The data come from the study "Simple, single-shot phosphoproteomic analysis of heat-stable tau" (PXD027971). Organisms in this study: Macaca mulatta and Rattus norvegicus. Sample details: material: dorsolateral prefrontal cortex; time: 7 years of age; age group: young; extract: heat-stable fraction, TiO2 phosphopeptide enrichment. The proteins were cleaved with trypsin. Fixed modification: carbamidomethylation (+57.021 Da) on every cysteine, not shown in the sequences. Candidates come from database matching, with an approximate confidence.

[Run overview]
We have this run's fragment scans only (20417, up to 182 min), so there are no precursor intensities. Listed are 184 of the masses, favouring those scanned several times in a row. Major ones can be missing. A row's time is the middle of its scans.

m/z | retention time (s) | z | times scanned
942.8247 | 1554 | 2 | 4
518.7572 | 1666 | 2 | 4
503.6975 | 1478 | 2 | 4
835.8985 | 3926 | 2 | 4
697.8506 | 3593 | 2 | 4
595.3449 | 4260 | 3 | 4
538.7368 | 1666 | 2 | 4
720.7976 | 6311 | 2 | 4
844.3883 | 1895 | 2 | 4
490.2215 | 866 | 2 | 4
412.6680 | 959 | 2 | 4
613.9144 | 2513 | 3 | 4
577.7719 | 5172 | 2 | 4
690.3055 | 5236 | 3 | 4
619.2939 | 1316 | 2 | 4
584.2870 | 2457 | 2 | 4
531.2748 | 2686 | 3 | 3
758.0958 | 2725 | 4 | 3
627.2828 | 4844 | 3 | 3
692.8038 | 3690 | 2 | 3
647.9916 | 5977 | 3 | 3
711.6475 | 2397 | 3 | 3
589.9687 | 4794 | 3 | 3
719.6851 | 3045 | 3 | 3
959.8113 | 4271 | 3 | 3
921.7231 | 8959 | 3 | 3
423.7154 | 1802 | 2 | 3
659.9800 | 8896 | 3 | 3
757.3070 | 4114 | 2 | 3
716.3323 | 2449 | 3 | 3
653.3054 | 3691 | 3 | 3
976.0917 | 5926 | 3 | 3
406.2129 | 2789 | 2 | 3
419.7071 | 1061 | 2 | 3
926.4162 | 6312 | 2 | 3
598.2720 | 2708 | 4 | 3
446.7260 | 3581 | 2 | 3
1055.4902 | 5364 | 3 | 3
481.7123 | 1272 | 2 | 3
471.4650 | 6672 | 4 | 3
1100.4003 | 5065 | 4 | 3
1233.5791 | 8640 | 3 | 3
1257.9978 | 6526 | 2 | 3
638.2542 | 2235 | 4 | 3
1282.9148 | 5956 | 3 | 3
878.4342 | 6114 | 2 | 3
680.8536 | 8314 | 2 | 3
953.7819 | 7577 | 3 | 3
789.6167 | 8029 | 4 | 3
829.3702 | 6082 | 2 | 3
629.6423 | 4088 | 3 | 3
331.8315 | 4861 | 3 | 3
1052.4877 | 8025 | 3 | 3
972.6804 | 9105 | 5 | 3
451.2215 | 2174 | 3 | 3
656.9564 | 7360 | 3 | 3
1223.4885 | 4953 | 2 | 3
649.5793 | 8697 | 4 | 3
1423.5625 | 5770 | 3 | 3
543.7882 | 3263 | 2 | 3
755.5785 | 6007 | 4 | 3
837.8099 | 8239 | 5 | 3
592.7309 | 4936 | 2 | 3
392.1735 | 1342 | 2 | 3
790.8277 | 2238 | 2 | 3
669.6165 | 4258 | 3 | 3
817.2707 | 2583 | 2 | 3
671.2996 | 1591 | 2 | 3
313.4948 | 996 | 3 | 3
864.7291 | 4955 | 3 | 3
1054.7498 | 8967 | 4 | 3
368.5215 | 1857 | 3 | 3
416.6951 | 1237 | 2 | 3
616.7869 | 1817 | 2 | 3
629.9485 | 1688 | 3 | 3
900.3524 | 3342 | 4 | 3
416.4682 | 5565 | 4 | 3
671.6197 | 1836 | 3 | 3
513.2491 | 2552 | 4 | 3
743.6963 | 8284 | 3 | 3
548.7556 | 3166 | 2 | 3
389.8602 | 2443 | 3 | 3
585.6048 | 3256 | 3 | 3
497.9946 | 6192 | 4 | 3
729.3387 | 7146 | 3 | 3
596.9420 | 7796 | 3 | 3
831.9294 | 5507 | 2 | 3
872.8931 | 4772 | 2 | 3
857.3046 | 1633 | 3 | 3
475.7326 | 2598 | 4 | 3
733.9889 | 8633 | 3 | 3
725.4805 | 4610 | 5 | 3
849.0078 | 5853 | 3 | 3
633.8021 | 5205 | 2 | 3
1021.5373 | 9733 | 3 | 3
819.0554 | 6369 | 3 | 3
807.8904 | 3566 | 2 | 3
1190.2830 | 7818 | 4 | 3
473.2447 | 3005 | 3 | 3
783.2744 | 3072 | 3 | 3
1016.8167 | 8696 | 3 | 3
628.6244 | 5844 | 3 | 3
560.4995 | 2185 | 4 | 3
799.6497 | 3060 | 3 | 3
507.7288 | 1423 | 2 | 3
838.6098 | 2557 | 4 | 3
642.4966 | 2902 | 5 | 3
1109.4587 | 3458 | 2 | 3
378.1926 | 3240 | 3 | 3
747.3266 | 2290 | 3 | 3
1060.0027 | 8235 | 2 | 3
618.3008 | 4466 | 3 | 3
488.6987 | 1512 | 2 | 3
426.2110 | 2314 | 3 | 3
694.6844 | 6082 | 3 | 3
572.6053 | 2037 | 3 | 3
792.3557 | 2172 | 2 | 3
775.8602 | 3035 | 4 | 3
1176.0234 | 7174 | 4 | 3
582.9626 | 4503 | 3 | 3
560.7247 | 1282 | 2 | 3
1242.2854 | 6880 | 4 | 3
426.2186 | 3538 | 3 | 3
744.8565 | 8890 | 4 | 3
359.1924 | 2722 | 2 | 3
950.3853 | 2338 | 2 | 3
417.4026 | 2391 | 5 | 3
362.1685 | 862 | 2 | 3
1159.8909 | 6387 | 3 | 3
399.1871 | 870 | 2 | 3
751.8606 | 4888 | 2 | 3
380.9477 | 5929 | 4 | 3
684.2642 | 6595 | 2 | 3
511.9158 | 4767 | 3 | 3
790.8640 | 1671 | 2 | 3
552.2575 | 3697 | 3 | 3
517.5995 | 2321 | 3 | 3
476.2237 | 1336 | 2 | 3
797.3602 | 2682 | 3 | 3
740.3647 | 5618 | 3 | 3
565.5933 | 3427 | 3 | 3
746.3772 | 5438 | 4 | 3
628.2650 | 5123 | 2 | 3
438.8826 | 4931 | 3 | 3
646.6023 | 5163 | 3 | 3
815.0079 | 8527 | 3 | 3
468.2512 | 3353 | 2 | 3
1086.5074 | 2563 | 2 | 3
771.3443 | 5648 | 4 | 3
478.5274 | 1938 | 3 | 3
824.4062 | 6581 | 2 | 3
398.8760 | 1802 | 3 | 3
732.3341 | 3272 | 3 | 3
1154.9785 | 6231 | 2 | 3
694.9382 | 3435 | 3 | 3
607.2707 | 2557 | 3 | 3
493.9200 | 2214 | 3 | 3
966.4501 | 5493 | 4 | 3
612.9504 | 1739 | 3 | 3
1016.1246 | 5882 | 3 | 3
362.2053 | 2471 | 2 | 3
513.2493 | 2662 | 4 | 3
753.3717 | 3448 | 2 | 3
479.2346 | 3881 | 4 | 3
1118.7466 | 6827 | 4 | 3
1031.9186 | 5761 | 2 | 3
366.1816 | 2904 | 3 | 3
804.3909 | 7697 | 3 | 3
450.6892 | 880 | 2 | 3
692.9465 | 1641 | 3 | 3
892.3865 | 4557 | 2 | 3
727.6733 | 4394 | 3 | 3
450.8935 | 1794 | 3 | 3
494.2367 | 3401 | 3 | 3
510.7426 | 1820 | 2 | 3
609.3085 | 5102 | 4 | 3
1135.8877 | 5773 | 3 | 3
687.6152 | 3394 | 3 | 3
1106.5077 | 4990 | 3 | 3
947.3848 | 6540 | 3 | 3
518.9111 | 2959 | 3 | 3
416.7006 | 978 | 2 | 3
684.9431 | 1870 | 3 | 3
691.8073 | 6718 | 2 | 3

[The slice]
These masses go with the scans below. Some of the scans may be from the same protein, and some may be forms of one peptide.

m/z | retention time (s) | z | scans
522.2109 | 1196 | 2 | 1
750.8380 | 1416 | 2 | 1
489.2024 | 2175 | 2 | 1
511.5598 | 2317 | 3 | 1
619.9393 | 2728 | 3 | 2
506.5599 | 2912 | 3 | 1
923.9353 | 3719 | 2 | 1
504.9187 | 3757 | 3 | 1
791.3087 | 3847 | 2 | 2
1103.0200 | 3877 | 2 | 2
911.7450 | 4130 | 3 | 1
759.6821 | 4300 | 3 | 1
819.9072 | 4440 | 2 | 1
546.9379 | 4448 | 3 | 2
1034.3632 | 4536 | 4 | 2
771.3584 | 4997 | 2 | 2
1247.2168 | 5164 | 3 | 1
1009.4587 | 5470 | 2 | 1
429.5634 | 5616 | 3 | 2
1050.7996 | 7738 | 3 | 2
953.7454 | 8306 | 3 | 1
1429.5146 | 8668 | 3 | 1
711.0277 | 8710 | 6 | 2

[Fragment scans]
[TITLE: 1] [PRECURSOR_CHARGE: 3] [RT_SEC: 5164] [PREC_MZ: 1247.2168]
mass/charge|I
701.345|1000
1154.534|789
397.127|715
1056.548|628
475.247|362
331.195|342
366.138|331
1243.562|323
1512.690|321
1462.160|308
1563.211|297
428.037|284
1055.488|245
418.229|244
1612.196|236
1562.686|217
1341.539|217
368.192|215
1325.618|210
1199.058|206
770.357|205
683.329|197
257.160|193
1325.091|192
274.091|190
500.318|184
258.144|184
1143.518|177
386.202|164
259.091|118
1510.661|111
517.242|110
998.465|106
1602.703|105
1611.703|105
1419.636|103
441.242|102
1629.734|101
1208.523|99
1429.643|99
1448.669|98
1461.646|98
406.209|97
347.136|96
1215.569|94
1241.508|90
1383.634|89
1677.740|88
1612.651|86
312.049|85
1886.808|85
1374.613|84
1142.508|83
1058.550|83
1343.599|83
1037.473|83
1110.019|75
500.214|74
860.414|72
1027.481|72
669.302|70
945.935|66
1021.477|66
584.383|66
ID: GLSQMTTSADTDVDTSKDKTESVTSGPMS[Phospho]PEGSPSK via the M+1 peak (0.90)
Source protein: Adducin 2 (ADD2, F7CGX1)
Ions assigned: 331.20 (y3); 418.23 (y4); 475.25 (y5); 701.35 (y7); 1341.54 (y13); 1510.66 (y29++); 1611.70 (y31++); 258.14 (b3); 386.20 (b4); 517.24 (b5); 1208.52 (b12); 683.33 (y7-H2O); 770.36 (y8-H3PO4); 998.47 (y10-H3PO4); 1055.49 (y11-H3PO4); 1142.51 (y12-H3PO4); 1243.56 (y13-H3PO4); 1429.64 (y15-H3PO4); 1110.02 (y22-H3PO4++); 1325.09 (y26-H3PO4++); 1461.65 (y29-H3PO4++); 1562.69 (y31-H3PO4++); 1602.70 (y31-H2O++); 368.19 (b4-H2O); 500.21 (b5-NH3); 1612.20 (b32-H3PO4++); 347.14 (int. SQM); 1143.52 (y12-H3PO4 M+1); 1462.16 (y29-H3PO4++ M+1)

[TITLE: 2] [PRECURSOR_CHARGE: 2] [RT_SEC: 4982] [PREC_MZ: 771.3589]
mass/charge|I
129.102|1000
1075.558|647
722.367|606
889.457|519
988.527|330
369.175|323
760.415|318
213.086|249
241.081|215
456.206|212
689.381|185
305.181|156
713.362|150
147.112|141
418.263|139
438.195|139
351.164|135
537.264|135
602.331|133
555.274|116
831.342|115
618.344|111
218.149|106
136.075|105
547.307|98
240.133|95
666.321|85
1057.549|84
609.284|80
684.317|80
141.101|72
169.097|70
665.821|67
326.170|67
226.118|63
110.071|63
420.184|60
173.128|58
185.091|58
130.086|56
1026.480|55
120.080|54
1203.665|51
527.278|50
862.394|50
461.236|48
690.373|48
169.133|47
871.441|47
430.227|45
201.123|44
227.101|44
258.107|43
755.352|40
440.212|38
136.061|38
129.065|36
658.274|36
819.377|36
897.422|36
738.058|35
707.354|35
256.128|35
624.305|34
ID: [Acetyl]-S[Phospho]EKSVEAAAELSAK (0.99)
Source protein: Parathymosin (Ptms, P04550, Rattus norvegicus)
Ions assigned: 147.11 (y1); 218.15 (y2); 305.18 (y3); 418.26 (y4); 547.31 (y5); 618.34 (y6); 689.38 (y7); 760.42 (y8); 889.46 (y9); 988.53 (y10); 1075.56 (y11); 1203.67 (y12); 602.33 (y12++); 129.10 (y1-H2O); 130.09 (y1-NH3); 201.12 (y2-NH3); 871.44 (y9-H2O); 1057.55 (y11-H2O); 241.08 (b2-H3PO4); 369.18 (b3-H3PO4); 456.21 (b4-H3PO4); 555.27 (b5-H3PO4); 684.32 (b6-H3PO4); 755.35 (b7-H3PO4); 897.42 (b9-H3PO4); 722.37 (precursor-H3PO4++)

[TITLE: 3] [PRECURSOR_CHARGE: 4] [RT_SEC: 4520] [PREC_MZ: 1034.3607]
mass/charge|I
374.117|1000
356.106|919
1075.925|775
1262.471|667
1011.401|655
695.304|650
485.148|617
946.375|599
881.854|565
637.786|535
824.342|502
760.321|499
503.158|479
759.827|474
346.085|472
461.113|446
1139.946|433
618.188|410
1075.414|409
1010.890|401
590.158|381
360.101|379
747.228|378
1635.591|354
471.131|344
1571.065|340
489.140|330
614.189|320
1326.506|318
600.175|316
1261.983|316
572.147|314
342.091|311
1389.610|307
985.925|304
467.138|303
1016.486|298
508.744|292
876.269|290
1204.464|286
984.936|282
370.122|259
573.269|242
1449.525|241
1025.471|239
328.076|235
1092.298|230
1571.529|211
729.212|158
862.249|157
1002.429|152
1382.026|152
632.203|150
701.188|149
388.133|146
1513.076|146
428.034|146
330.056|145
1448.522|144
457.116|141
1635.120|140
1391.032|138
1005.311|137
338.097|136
ID: no confident match

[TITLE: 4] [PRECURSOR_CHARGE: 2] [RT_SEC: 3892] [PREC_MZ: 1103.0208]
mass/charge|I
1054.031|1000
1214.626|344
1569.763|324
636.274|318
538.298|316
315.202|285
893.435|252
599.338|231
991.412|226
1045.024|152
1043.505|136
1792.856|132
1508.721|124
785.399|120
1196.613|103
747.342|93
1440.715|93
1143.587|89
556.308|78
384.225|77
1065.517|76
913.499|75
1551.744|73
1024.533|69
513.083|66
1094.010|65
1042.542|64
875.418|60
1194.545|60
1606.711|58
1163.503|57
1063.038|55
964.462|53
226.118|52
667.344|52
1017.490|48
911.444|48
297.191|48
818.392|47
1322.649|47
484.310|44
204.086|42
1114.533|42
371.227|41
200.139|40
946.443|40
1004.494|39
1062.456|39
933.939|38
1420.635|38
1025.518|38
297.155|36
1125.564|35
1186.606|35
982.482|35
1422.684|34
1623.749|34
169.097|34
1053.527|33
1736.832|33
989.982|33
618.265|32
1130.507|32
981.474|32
ID: KLELDGEKETAPEEPGS[Phospho]PAK (0.99)
Source protein: Adducin 2 (ADD2, F7CGX1)
Ions assigned: 315.20 (y3); 636.27 (y6); 991.41 (y9); 1062.46 (y10); 1163.50 (y11); 1420.64 (y13); 1606.71 (y15); 371.23 (b3); 484.31 (b4); 599.34 (b5); 785.40 (b7); 913.50 (b8); 1042.54 (b9); 1143.59 (b10); 1214.63 (b11); 1440.72 (b13); 1569.76 (b14); 200.14 (y2-H2O); 297.19 (y3-H2O); 384.23 (y4-H3PO4); 538.30 (y6-H3PO4); 618.27 (y6-H2O); 667.34 (y7-H3PO4); 893.44 (y9-H3PO4); 964.46 (y10-H3PO4); 1065.52 (y11-H3PO4); 1322.65 (y13-H3PO4); 1508.72 (y15-H3PO4); 1623.75 (y16-H3PO4); 1736.83 (y17-H3PO4); 989.98 (y19-H3PO4++); 1024.53 (b9-H2O); 1025.52 (b9-NH3); 1125.56 (b10-H2O); 1196.61 (b11-H2O); 1551.74 (b14-H2O); 1792.86 (b17-H3PO4); 1054.03 (precursor-H3PO4++); 1094.01 (precursor-H2O++); 169.10 (int. AP)

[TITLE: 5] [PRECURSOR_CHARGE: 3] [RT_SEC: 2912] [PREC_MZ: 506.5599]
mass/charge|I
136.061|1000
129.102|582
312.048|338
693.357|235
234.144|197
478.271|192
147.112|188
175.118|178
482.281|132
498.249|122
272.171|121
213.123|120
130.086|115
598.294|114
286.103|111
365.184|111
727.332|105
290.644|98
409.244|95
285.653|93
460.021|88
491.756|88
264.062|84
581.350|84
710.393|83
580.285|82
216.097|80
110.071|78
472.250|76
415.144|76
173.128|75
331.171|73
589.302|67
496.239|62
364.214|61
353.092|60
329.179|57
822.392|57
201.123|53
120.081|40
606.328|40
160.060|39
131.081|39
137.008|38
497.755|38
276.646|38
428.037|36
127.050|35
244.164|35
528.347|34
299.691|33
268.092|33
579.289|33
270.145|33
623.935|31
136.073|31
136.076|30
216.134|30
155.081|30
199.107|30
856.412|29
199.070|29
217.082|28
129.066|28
ID: SRSPS[Phospho]TESQLMSK (0.70); SRSPST[Phospho]ESQLMSK (0.15); SRS[Phospho]PSTESQLMSK (0.10)
The site of the modification is ambiguous.
Source protein: Adducin 2 (ADD2, F7CGX1)
Ions assigned for the first candidate: 147.11 (y1); 234.14 (y2); 365.18 (y3); 478.27 (y4); 606.33 (y5); 693.36 (y6); 822.39 (y7); 331.17 (b3); 129.10 (y1-H2O); 130.09 (y1-NH3); 216.13 (y2-H2O); 589.30 (y5-NH3); 598.29 (b6-H3PO4); 727.33 (b7-H3PO4); 329.18 (int. SQL)

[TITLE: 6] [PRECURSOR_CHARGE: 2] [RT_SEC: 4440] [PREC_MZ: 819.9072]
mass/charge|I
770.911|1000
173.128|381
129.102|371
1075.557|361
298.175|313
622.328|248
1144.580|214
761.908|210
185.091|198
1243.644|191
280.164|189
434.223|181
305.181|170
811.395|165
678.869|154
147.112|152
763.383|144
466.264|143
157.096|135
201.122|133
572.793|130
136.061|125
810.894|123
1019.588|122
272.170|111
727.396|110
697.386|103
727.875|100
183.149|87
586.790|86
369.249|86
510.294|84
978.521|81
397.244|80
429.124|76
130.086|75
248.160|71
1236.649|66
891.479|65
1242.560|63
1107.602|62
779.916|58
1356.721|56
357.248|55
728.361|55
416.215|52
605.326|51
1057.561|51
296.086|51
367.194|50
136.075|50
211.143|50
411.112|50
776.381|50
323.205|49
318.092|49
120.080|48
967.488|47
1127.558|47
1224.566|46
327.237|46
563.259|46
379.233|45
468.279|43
ID: SPLVS[Phospho]PSKSLEEGTK (0.99)
Source protein: Adducin 2 (ADD2, F7CGX1)
Ions assigned: 147.11 (y1); 248.16 (y2); 305.18 (y3); 434.22 (y4); 563.26 (y5); 763.38 (y7); 891.48 (y8); 1075.56 (y10); 1242.56 (y11); 776.38 (y14++); 185.09 (b2); 298.18 (b3); 397.24 (b4); 129.10 (y1-H2O); 130.09 (y1-NH3); 416.22 (y4-H2O); 1057.56 (y10-H2O); 1144.58 (y11-H3PO4); 572.79 (y11-H3PO4++); 1243.64 (y12-H3PO4); 622.33 (y12-H3PO4++); 1356.72 (y13-H3PO4); 678.87 (y13-H3PO4++); 727.40 (y14-H3PO4++); 280.16 (b3-H2O); 379.23 (b4-H2O); 466.26 (b5-H3PO4); 1107.60 (b11-H3PO4); 1236.65 (b12-H3PO4); 157.10 (a2); 369.25 (a4); 770.91 (precursor-H3PO4++); 810.89 (precursor-H2O++); 811.40 (precursor-NH3++); 173.13 (int. SL-CO); 183.15 (int. PL-CO); 201.12 (int. SL); 211.14 (int. PL)

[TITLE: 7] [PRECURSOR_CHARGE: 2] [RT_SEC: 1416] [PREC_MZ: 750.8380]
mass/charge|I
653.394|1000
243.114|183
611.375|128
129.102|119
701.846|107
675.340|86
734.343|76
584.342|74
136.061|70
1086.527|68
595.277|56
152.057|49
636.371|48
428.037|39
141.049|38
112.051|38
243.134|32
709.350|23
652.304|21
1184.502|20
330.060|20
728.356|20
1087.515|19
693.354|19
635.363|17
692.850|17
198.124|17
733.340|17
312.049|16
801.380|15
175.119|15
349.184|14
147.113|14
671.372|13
ID: KSTPSTGS[Phospho]PTQSSR (0.80); KSTPS[Phospho]TGSPTQSSR (0.05); none of these (0.15)
The site of the modification is ambiguous.
Source protein: Protein turtle homolog B (IGSF9B, A0A5F7ZRD1)
Ions assigned for the first candidate: 175.12 (y1); 349.18 (y3); 675.34 (y6); 1184.50 (y11); 801.38 (y8-H3PO4); 1086.53 (y11-H3PO4); 198.12 (b2-H2O); 728.36 (b8-H3PO4); 701.85 (precursor-H3PO4++)

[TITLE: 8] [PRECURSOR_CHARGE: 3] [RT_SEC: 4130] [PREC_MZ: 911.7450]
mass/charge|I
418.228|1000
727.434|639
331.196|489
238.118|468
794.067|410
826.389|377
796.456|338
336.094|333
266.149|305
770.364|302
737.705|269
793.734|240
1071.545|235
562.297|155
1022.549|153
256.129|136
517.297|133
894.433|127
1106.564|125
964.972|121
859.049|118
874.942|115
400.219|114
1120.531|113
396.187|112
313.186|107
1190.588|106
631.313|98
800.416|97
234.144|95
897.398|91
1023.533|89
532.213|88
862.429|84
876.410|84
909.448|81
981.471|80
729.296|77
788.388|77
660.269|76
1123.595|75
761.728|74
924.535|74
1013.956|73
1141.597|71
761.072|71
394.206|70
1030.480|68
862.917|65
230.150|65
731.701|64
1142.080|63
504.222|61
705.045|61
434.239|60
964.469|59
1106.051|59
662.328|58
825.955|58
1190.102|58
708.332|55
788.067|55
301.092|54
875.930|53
ID: SAPAS[Phospho]PVQS[Phospho]PAKEAETKS[Phospho]PLVSPSK (0.85); S[Phospho]APASPVQS[Phospho]PAKEAETKS[Phospho]PLVSPSK (0.05)
The site of the modification is ambiguous.
Source protein: Adducin 2 (ADD2, F7CGX1)
Ions assigned for the first candidate: 234.14 (y2); 331.20 (y3); 418.23 (y4); 517.30 (y5); 727.43 (y7); 894.43 (y8); 662.33 (y12++); 874.94 (y16++); 1120.53 (y20++); 859.05 (y23+++); 256.13 (b3); 313.19 (y3-H2O); 400.22 (y4-H2O); 796.46 (y8-H3PO4); 825.96 (y16-H3PO4++); 909.45 (y17-H3PO4++); 1013.96 (y18-NH3++); 1071.55 (y20-H3PO4++); 238.12 (b3-H2O); 396.19 (b5-H3PO4); 230.15 (int. TK); 336.09 (int. PAS[Phospho]); 532.21 (int. PAS[Phospho]PV); 660.27 (int. PAS[Phospho]PVQ)

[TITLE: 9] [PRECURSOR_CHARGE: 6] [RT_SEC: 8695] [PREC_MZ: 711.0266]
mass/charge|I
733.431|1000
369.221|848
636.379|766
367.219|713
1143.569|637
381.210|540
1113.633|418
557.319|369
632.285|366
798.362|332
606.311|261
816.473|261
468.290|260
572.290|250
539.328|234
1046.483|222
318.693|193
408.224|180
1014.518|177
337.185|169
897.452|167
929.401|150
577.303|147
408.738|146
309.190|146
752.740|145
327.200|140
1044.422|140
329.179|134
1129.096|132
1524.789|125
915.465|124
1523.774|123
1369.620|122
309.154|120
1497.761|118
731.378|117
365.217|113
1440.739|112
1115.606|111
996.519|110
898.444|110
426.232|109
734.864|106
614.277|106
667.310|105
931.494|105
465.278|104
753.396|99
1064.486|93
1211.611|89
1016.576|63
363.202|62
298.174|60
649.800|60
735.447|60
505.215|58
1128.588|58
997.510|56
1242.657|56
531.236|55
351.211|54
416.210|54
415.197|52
ID: no confident match

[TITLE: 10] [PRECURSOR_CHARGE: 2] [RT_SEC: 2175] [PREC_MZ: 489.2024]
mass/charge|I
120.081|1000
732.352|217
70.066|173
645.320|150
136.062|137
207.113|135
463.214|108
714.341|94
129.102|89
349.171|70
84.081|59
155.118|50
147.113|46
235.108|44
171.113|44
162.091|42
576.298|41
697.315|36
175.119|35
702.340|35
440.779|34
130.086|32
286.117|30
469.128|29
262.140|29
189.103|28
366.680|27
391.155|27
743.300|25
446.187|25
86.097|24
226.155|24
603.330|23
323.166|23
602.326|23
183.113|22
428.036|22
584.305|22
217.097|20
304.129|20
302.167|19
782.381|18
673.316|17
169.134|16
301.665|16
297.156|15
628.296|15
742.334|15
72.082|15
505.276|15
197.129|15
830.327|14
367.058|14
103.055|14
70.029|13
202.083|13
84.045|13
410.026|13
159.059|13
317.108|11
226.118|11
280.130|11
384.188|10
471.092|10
ID: FSS[Phospho]INSDK (0.99)
Source protein: Synergin gamma (SYNRG, H9Z4W9)
Ions assigned: 147.11 (y1); 262.14 (y2); 349.17 (y3); 463.21 (y4); 576.30 (y5); 743.30 (y6); 830.33 (y7); 235.11 (b2); 129.10 (y1-H2O); 130.09 (y1-NH3); 446.19 (y4-NH3); 645.32 (y6-H3PO4); 323.17 (y6-H3PO4++); 732.35 (y7-H3PO4); 366.68 (y7-H3PO4++); 217.10 (b2-H2O); 304.13 (b3-H3PO4); 207.11 (a2); 202.08 (int. NS); 317.11 (int. NSD); 84.08 (imm(K-NH3)); 86.10 (imm(L/I)); 120.08 (imm(F))

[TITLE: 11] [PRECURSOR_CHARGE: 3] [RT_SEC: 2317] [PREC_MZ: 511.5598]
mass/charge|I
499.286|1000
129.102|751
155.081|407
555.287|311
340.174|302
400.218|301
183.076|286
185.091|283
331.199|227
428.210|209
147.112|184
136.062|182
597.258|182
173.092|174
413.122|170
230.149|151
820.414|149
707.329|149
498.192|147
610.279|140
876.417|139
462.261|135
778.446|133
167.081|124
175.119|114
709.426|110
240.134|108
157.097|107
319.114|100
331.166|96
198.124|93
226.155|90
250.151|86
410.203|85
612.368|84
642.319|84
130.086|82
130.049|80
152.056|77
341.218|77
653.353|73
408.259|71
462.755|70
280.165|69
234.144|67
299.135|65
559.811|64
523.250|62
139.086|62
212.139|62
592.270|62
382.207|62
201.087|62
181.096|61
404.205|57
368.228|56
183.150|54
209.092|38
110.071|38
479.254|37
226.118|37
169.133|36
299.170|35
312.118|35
ID: EAETKS[Phospho]PLVS[Phospho]PSK (0.95)
Source protein: Adducin 2 (ADD2, F7CGX1)
Ions assigned: 147.11 (y1); 234.14 (y2); 331.20 (y3); 498.19 (y4); 597.26 (y5); 299.14 (y5++); 404.21 (y7++); 201.09 (b2); 129.10 (y1-H2O); 130.09 (y1-NH3); 157.10 (y3-H2O++); 400.22 (y4-H3PO4); 499.29 (y5-H3PO4); 250.15 (y5-H3PO4++); 612.37 (y6-H3PO4); 709.43 (y7-H3PO4); 876.42 (y8-H3PO4); 183.08 (b2-H2O); 312.12 (b3-H2O); 173.09 (a2)

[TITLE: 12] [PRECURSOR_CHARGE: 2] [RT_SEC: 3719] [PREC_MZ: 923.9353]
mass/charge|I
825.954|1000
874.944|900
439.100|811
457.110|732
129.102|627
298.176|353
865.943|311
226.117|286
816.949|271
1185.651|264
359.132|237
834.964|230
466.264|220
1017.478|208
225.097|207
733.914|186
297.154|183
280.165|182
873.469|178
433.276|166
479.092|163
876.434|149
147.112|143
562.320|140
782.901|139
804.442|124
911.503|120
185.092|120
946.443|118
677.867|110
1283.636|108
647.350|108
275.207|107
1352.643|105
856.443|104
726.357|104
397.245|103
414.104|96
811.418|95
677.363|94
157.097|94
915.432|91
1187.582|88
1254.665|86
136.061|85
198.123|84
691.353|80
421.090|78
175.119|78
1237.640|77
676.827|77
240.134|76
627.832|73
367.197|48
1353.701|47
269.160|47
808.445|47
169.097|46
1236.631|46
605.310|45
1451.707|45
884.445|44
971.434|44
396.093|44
Relative to scan 6, the neutral mass is about 208.06 Da heavier. The peaks in common include that scan's b2, b3, b4 and y1. Moved by the same mass: that scan's y7 to 971.43 (y8 here), y10 to 1283.64 (y11 here).
ID: SPLVS[Phospho]PSKS[Phospho]LEEGTKK (0.98)
Source protein: Adducin 2 (ADD2, F7CGX1)
Ions assigned: 147.11 (y1); 275.21 (y2); 433.28 (y4); 562.32 (y5); 691.35 (y6); 804.44 (y7); 971.43 (y8); 1283.64 (y11); 185.09 (b2); 298.18 (b3); 397.25 (b4); 876.43 (b8); 129.10 (y1-H2O); 873.47 (y8-H3PO4); 1185.65 (y11-H3PO4); 1352.64 (y12-H3PO4); 676.83 (y12-H3PO4++); 1451.71 (y13-H3PO4); 726.36 (y13-H3PO4++); 782.90 (y14-H3PO4++); 280.17 (b3-H2O); 466.26 (b5-H3PO4); 1187.58 (b11-H3PO4); 157.10 (a2); 874.94 (precursor-H3PO4++); 915.43 (precursor-NH3++)

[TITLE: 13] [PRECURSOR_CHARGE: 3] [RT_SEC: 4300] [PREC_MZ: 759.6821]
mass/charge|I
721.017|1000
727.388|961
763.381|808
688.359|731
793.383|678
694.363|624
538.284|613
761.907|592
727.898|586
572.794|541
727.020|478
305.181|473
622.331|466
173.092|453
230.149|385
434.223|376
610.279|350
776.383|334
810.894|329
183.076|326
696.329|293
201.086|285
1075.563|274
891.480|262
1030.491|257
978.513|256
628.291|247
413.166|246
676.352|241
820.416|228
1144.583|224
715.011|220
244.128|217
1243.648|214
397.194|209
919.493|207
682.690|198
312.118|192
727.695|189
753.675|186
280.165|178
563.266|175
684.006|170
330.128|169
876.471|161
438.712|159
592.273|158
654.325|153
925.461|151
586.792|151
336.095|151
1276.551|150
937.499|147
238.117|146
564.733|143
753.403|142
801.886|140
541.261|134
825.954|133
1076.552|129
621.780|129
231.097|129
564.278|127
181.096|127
Compared with scan 6, the neutral mass is about 638.22 Da heavier. Recurring here: that scan's y3, y4, y5, y7, y8, y10 and y14++.
ID: EAETKS[Phospho]PLVS[Phospho]PSKSLEEGTK (0.95)
Source protein: Adducin 2 (ADD2, F7CGX1)
Ions assigned: 305.18 (y3); 434.22 (y4); 563.27 (y5); 676.35 (y6); 763.38 (y7); 891.48 (y8); 978.51 (y9); 1075.56 (y10); 538.28 (y10++); 621.78 (y11++); 776.38 (y14++); 201.09 (b2); 330.13 (b3); 230.15 (y2-H2O); 1144.58 (y11-H3PO4); 572.79 (y11-H3PO4++); 1243.65 (y12-H3PO4); 622.33 (y12-H3PO4++); 727.39 (y14-H3PO4++); 810.89 (y15-H3PO4++); 925.46 (y17-H3PO4++); 183.08 (b2-H2O); 312.12 (b3-H2O); 413.17 (b4-H2O); 541.26 (b5-H2O); 628.29 (b6-H3PO4); 937.50 (b9-H3PO4); 173.09 (a2); 727.02 (precursor-H3PO4+++); 753.68 (precursor-H2O+++); 231.10 (int. ET)

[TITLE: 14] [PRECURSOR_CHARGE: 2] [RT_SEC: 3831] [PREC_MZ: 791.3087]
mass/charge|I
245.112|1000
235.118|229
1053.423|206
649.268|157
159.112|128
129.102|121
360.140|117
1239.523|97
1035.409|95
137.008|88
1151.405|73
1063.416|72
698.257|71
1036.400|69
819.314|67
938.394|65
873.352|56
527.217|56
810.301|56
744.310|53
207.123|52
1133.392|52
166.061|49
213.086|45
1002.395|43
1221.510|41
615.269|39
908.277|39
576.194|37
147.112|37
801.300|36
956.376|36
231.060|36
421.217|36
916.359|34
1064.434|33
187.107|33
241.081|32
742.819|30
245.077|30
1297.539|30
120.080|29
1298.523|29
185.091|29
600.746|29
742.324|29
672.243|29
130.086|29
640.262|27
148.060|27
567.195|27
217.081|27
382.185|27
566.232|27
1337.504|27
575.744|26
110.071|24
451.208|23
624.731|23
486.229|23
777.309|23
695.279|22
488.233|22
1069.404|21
ID: SVPHFS[Phospho]DEDKDPE (0.99)
Source protein: Neuroendocrine protein 7B2 (SCG5, I0FU81)
Ions assigned: 148.06 (y1); 245.11 (y2); 360.14 (y3); 488.23 (y4); 698.26 (y11++); 187.11 (b2); 421.22 (b4); 1337.50 (b11); 916.36 (y8-H3PO4); 1063.42 (y9-H3PO4); 600.75 (y10-H3PO4++); 1297.54 (y11-H3PO4); 649.27 (y11-H3PO4++); 1239.52 (b11-H3PO4); 159.11 (a2); 742.32 (precursor-H3PO4++); 185.09 (int. DP-CO); 207.12 (int. PH-CO); 213.09 (int. DP); 217.08 (int. DE-CO); 235.12 (int. PH); 245.08 (int. DE); 382.19 (int. PHF); 110.07 (imm(H)); 120.08 (imm(F)); 742.82 (precursor-H3PO4++ M+1)

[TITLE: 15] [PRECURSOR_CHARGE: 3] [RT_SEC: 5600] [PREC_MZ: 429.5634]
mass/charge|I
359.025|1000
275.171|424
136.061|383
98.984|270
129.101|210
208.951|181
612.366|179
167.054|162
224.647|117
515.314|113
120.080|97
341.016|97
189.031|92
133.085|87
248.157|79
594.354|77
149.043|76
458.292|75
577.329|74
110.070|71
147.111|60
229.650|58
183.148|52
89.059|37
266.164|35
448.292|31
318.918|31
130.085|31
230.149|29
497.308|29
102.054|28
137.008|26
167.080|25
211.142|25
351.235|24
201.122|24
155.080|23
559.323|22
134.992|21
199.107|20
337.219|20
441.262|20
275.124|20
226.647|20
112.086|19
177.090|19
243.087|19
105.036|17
ID: TPLVS[Phospho]PPGPLTK (0.98)
Source protein: WAS/WASL interacting protein family member 3 (WIPF3, A0A1D5RB54)
Ions assigned: 147.11 (y1); 248.16 (y2); 458.29 (y4); 229.65 (y4++); 515.31 (y5); 612.37 (y6); 199.11 (b2); 129.10 (y1-H2O); 130.09 (y1-NH3); 230.15 (y2-H2O); 441.26 (y4-NH3); 497.31 (y5-H2O); 594.35 (y6-H2O); 577.33 (b6-H3PO4)

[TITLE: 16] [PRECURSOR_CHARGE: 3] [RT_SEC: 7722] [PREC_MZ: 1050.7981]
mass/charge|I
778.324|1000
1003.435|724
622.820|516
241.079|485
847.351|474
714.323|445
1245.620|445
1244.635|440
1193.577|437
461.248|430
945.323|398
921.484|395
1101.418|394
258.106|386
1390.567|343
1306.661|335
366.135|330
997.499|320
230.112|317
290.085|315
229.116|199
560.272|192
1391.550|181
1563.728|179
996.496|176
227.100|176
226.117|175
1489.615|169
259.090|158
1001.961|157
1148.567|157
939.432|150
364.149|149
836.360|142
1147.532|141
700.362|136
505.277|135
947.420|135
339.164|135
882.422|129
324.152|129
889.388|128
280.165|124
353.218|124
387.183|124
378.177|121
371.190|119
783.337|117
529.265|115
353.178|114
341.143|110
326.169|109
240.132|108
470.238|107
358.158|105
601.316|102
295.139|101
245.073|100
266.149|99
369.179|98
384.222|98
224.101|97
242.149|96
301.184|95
ID: FKTQPVTFDEIQEVEEEGVS[Phospho]PM[Oxidation]EEEK (0.90)
Source protein: Uncharacterized protein C11orf96 homolog (Ag2, A8IHN8, Rattus norvegicus)
Ions assigned: 341.14 (y5++); 778.32 (y6); 945.32 (y7); 1101.42 (y9); 505.28 (b4); 1193.58 (b10); 1306.66 (b11); 387.18 (y3-H2O); 714.32 (y6-CH4SO); 847.35 (y7-H3PO4); 1003.44 (y9-H3PO4); 1390.57 (y12-H3PO4); 1489.62 (y13-H3PO4); 353.18 (int. EIQ-H2O); 358.16 (int. DEI); 364.15 (int. TFD); 371.19 (int. EIQ); 560.27 (int. PVTFD)

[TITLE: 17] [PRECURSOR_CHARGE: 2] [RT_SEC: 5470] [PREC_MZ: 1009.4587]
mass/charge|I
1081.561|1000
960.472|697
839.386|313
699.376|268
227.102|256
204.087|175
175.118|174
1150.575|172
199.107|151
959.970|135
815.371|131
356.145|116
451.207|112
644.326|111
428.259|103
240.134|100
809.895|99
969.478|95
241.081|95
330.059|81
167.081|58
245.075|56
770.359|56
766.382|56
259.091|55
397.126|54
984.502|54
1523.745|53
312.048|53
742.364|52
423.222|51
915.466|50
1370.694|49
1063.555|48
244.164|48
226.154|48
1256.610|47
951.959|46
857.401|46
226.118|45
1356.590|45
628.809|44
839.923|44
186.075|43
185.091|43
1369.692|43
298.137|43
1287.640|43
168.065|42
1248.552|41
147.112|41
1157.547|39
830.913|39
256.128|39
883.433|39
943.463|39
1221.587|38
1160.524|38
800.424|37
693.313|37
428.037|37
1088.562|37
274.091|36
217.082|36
ID: AMVSPFHS[Phospho]PPSTPSSPGVR (0.90)
Source protein: RCSD domain containing 1 (RCSD1, F7E4L3)
Ions assigned: 175.12 (y1); 428.26 (y4); 699.38 (y7); 800.42 (y8); 984.50 (y10); 1081.56 (y11); 1248.55 (y12); 693.31 (y13++); 815.37 (y15++); 770.36 (b7); 1063.56 (y11-H2O); 1150.58 (y12-H3PO4); 1287.64 (y13-H3PO4); 644.33 (y13-H3PO4++); 766.38 (y15-H3PO4++); 809.90 (y16-H3PO4++); 839.39 (b8-H3PO4); 742.36 (a7); 960.47 (precursor-H3PO4++); 167.08 (int. SP-H2O); 185.09 (int. SP); 199.11 (int. TP)

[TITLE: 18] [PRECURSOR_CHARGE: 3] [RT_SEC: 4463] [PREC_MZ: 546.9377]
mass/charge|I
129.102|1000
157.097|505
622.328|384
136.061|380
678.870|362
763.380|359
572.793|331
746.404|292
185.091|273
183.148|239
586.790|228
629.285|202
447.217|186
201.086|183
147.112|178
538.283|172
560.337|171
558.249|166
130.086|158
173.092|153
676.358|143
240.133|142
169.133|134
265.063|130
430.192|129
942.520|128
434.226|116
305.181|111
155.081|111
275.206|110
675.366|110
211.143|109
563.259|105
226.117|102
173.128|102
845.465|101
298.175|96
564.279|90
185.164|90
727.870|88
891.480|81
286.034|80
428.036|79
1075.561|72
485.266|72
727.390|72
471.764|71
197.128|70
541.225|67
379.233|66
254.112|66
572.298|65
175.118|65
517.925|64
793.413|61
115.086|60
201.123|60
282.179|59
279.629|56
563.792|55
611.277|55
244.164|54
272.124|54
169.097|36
Same neutral mass as scan 6, in a different charge state and at about the same time. Recurring here: scan 6's b3, y1, y3, y4, y5, y7, y8 and y10.
ID: SPLVS[Phospho]PSKSLEEGTK (0.99)
Source protein: Adducin 2 (ADD2, F7CGX1)
Ions assigned: 147.11 (y1); 305.18 (y3); 434.23 (y4); 563.26 (y5); 763.38 (y7); 891.48 (y8); 1075.56 (y10); 538.28 (y10++); 517.93 (y14+++); 185.09 (b2); 298.18 (b3); 129.10 (y1-H2O); 130.09 (y1-NH3); 572.79 (y11-H3PO4++); 622.33 (y12-H3PO4++); 678.87 (y13-H3PO4++); 727.39 (y14-H3PO4++); 379.23 (b4-H2O); 157.10 (a2)

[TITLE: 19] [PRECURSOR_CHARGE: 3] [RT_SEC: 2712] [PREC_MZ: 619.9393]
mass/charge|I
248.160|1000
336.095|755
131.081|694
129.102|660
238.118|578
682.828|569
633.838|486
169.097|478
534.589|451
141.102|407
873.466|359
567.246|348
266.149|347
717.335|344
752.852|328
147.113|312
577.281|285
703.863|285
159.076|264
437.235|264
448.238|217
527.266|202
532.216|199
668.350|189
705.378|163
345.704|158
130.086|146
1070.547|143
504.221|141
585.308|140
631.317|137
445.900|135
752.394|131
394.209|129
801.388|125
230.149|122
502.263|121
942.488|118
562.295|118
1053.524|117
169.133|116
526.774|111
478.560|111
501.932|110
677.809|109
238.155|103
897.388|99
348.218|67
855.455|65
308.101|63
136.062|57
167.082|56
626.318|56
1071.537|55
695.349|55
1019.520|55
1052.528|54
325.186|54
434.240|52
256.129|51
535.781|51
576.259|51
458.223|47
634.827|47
Against scan 8, the neutral mass is about 875.42 Da lighter. The peaks in common include scan 8's b3. Shifted by that mass, divided by the ion's charge: that scan's y16++ to 437.24 (y8++ here), y20++ to 682.83 (y12++ here), y23+++ to 567.25 (y15+++ here).
ID: SAPAS[Phospho]PVQS[Phospho]PAKEAETK (0.99)
Source protein: Adducin 2 (ADD2, F7CGX1)
Ions assigned: 147.11 (y1); 248.16 (y2); 448.24 (y4); 577.28 (y5); 705.38 (y6); 873.47 (y8); 437.24 (y8++); 682.83 (y12++); 567.25 (y15+++); 159.08 (b2); 256.13 (b3); 129.10 (y1-H2O); 130.09 (y1-NH3); 230.15 (y2-H2O); 855.46 (y8-H2O); 942.49 (y9-H3PO4); 1070.55 (y10-H3PO4); 535.78 (y10-H3PO4++); 576.26 (y10-NH3++); 585.31 (y11-H3PO4++); 633.84 (y12-H3PO4++); 717.34 (y13-H3PO4++); 752.85 (y14-H3PO4++); 801.39 (y15-H3PO4++); 238.12 (b3-H2O); 131.08 (a2); 141.10 (int. AP-CO); 169.10 (int. AP); 325.19 (int. PVQ); 336.10 (int. PAS[Phospho]); 458.22 (int. KEAE); 532.22 (int. PAS[Phospho]PV); 626.32 (int. PAKEAE)

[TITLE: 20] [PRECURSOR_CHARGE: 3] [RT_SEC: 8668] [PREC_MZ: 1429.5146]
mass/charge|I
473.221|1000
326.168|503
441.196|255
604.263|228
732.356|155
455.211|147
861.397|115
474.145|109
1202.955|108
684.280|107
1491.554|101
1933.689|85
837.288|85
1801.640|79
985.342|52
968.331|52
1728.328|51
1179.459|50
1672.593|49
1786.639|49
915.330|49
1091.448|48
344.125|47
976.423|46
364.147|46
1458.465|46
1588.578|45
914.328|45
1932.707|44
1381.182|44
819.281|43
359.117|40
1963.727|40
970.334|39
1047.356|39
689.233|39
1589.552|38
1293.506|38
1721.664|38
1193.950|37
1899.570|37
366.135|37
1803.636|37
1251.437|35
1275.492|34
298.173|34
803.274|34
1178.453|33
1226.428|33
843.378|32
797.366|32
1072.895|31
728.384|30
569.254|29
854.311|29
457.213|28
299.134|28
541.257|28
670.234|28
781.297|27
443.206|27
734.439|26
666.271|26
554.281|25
ID: MGYM[Oxidation]MDHMGGDEDADLPEVDGADDDS[Phospho]QDSDDEKMPDLE (0.25); MGYMM[Oxidation]DHMGGDEDADLPEVDGADDDS[Phospho]QDSDDEKMPDLE (0.25); MGYMMDHM[Oxidation]GGDEDADLPEVDGADDDS[Phospho]QDSDDEKMPDLE (0.25); M[Oxidation]GYMMDHMGGDEDADLPEVDGADDDS[Phospho]QDSDDEKMPDLE (0.10)
The site of the modification is ambiguous.
Source protein: a variant or close relative of Prostaglandin E synthase 3 (Ptges3, P83868, Rattus norvegicus)
Ions assigned for the first candidate: 473.22 (y4); 604.26 (y5); 732.36 (y6); 861.40 (y7); 976.42 (y8); 1091.45 (y9); 1293.51 (y11); 1251.44 (y22++); 455.21 (y4-H2O); 1275.49 (y11-H2O); 1963.73 (y18-H3PO4); 326.17 (int. DLP); 344.13 (int. MPD); 359.12 (int. GGDE); 441.20 (int. PEVD); 569.25 (int. PEVDGA)

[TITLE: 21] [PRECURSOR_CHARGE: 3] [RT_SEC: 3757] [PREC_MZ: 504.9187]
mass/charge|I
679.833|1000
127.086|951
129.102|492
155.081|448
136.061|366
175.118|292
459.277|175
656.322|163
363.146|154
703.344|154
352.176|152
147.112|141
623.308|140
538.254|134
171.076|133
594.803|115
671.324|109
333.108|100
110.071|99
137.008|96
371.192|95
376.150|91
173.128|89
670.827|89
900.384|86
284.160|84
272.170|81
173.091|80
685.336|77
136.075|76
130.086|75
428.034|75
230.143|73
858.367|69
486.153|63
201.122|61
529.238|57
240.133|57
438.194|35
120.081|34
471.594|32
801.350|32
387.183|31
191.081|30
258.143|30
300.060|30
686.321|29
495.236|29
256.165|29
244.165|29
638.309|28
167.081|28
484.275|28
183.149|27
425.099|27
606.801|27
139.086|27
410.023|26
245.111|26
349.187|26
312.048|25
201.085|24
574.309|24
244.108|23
ID: GPP[Oxidation]GLSIGDEDQRR (0.90)
Source protein: Collagen type IV alpha 2 chain (COL4A2, F6XFH9)
Ions assigned: 175.12 (y1); 459.28 (y3); 230.14 (y3++); 574.31 (y4); 703.34 (y5); 352.18 (y5++); 438.19 (y7++); 538.25 (y9++); 594.80 (y10++); 623.31 (y11++); 679.83 (y12++); 155.08 (b2); 685.34 (y5-H2O); 686.32 (y5-NH3); 801.35 (y6-NH3); 858.37 (y7-NH3); 670.83 (y12-H2O++); 671.32 (y12-NH3++); 127.09 (a2); 240.13 (a3); 171.08 (int. P[Oxidation]G); 173.13 (int. LS-CO); 201.12 (int. LS); 258.14 (int. GLS); 284.16 (int. P[Oxidation]GL); 371.19 (int. P[Oxidation]GLS); 484.28 (int. P[Oxidation]GLSI)

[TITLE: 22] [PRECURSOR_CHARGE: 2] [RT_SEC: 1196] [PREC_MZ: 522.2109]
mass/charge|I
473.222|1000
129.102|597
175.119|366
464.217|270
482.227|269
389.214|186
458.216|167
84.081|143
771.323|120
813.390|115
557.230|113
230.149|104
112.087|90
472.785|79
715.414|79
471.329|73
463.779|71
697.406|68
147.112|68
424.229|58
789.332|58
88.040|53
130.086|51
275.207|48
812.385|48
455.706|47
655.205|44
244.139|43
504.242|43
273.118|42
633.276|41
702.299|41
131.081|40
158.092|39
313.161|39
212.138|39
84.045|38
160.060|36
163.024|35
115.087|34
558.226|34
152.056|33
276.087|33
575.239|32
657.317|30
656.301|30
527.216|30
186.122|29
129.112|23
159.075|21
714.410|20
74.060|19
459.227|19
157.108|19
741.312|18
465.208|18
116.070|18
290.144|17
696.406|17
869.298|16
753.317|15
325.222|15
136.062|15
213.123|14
ID: RSS[Phospho]EDVDR (0.95)
Source protein: a variant or close relative of RCSD domain containing 1 (RCSD1, F7E4L3)
Ions assigned: 175.12 (y1); 290.14 (y2); 389.21 (y3); 504.24 (y4); 633.28 (y5); 244.14 (b2); 655.21 (b5); 869.30 (b7); 157.11 (y1-H2O); 158.09 (y1-NH3); 273.12 (y2-NH3); 702.30 (y6-H3PO4); 789.33 (y7-H3PO4); 313.16 (b3-H3PO4); 557.23 (b5-H3PO4); 656.30 (b6-H3PO4); 771.32 (b7-H3PO4); 129.11 (a1); 473.22 (precursor-H3PO4++); 84.05 (imm(E-H2O)); 88.04 (imm(D)); 112.09 (imm(R-NH3))

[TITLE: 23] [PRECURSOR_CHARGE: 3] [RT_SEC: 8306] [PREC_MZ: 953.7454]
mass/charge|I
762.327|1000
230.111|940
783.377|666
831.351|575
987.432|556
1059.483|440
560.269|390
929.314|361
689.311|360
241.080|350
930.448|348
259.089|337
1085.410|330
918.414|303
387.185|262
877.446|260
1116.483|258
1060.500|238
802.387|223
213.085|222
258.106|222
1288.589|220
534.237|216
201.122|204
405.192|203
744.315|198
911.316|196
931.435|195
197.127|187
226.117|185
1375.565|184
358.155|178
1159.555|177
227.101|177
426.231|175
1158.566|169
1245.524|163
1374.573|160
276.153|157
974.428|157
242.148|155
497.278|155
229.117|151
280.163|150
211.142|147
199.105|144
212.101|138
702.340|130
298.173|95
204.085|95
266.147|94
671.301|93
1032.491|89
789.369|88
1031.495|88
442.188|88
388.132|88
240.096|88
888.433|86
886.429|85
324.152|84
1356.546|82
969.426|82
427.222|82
ID: TQPVTFDEIQEVEEEGVS[Phospho]PMEEEK (0.99)
Source protein: Uncharacterized protein C11orf96 homolog (Ag2, A8IHN8, Rattus norvegicus)
Ions assigned: 276.15 (y2); 405.19 (y3); 534.24 (y4); 762.33 (y6); 929.31 (y7); 1085.41 (y9); 230.11 (b2); 426.23 (b4); 789.37 (b7); 918.41 (b8); 1031.50 (b9); 1159.56 (b10); 1288.59 (b11); 387.19 (y3-H2O); 744.32 (y6-H2O); 831.35 (y7-H3PO4); 911.32 (y7-H2O); 987.43 (y9-H3PO4); 1116.48 (y10-H3PO4); 1245.52 (y11-H3PO4); 1374.57 (y12-H3PO4); 212.10 (b2-H2O); 213.09 (b2-NH3); 197.13 (int. PV); 201.12 (int. VT); 226.12 (int. QP); 229.12 (int. EV); 240.10 (int. QE-H2O); 241.08 (int. EE-H2O); 242.15 (int. IQ); 258.11 (int. QE); 259.09 (int. EE); 280.16 (int. PVT-H2O); 298.17 (int. PVT); 358.16 (int. DEI); 388.13 (int. EEE); 560.27 (int. PVTFD); 689.31 (int. PVTFDE); 1032.49 (b9 M+1); 1375.57 (y12-H3PO4 M+1)

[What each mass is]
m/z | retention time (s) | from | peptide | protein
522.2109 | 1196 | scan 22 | RSS[Phospho]EDVDR | a variant or close relative of RCSD1
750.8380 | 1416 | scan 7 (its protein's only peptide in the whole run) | KSTPSTGS[Phospho]PTQSSR (site uncertain) | IGSF9B (rests on one peptide)
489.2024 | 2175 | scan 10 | FSS[Phospho]INSDK | SYNRG
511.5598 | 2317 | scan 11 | EAETKS[Phospho]PLVS[Phospho]PSK | ADD2
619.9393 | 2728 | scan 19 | SAPAS[Phospho]PVQS[Phospho]PAKEAETK | ADD2
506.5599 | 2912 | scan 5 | SRSPS[Phospho]TESQLMSK (site uncertain) | ADD2
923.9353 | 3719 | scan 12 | SPLVS[Phospho]PSKS[Phospho]LEEGTKK | ADD2
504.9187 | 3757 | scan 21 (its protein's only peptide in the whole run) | GPP[Oxidation]GLSIGDEDQRR | COL4A2 (rests on one peptide)
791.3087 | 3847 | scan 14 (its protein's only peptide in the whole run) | SVPHFS[Phospho]DEDKDPE | SCG5 (rests on one peptide)
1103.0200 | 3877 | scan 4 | KLELDGEKETAPEEPGS[Phospho]PAK | ADD2
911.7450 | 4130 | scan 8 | SAPAS[Phospho]PVQS[Phospho]PAKEAETKS[Phospho]PLVSPSK (site uncertain) | ADD2
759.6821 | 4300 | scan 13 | EAETKS[Phospho]PLVS[Phospho]PSKSLEEGTK | ADD2
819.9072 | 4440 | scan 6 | SPLVS[Phospho]PSKSLEEGTK | ADD2
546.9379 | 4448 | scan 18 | SPLVS[Phospho]PSKSLEEGTK | ADD2
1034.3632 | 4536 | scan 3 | unlabelled | -
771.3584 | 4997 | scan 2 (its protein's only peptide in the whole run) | [Acetyl]-S[Phospho]EKSVEAAAELSAK | Ptms (rests on one peptide)
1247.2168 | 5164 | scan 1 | GLSQMTTSADTDVDTSKDKTESVTSGPMS[Phospho]PEGSPSK via the M+1 peak | ADD2
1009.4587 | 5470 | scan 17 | AMVSPFHS[Phospho]PPSTPSSPGVR | RCSD1
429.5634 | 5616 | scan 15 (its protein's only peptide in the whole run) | TPLVS[Phospho]PPGPLTK | WIPF3 (rests on one peptide)
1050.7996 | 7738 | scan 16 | FKTQPVTFDEIQEVEEEGVS[Phospho]PM[Oxidation]EEEK | Ag2
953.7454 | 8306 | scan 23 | TQPVTFDEIQEVEEEGVS[Phospho]PMEEEK | Ag2
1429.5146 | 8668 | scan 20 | MGYM[Oxidation]MDHMGGDEDADLPEVDGADDDS[Phospho]QDSDDEKMPDLE (site uncertain) | a variant or close relative of Ptges3
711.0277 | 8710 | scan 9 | unlabelled | -

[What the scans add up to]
- Scans 1, 4, 5, 6, 8, 11, 12, 13, 18 and 19: 9 peptides of Adducin 2 (ADD2, F7CGX1). These scans cover residues 528-540, 576-628 and 665-700 of its 726 residues.
- Scans 16 and 23: 2 peptides of Uncharacterized protein C11orf96 homolog (Ag2, A8IHN8, Rattus norvegicus). These scans cover residues 173-198 of its 242 residues.
- Scans 17 and 22: 2 peptides of RCSD domain containing 1 (RCSD1, F7E4L3) or of its close relatives.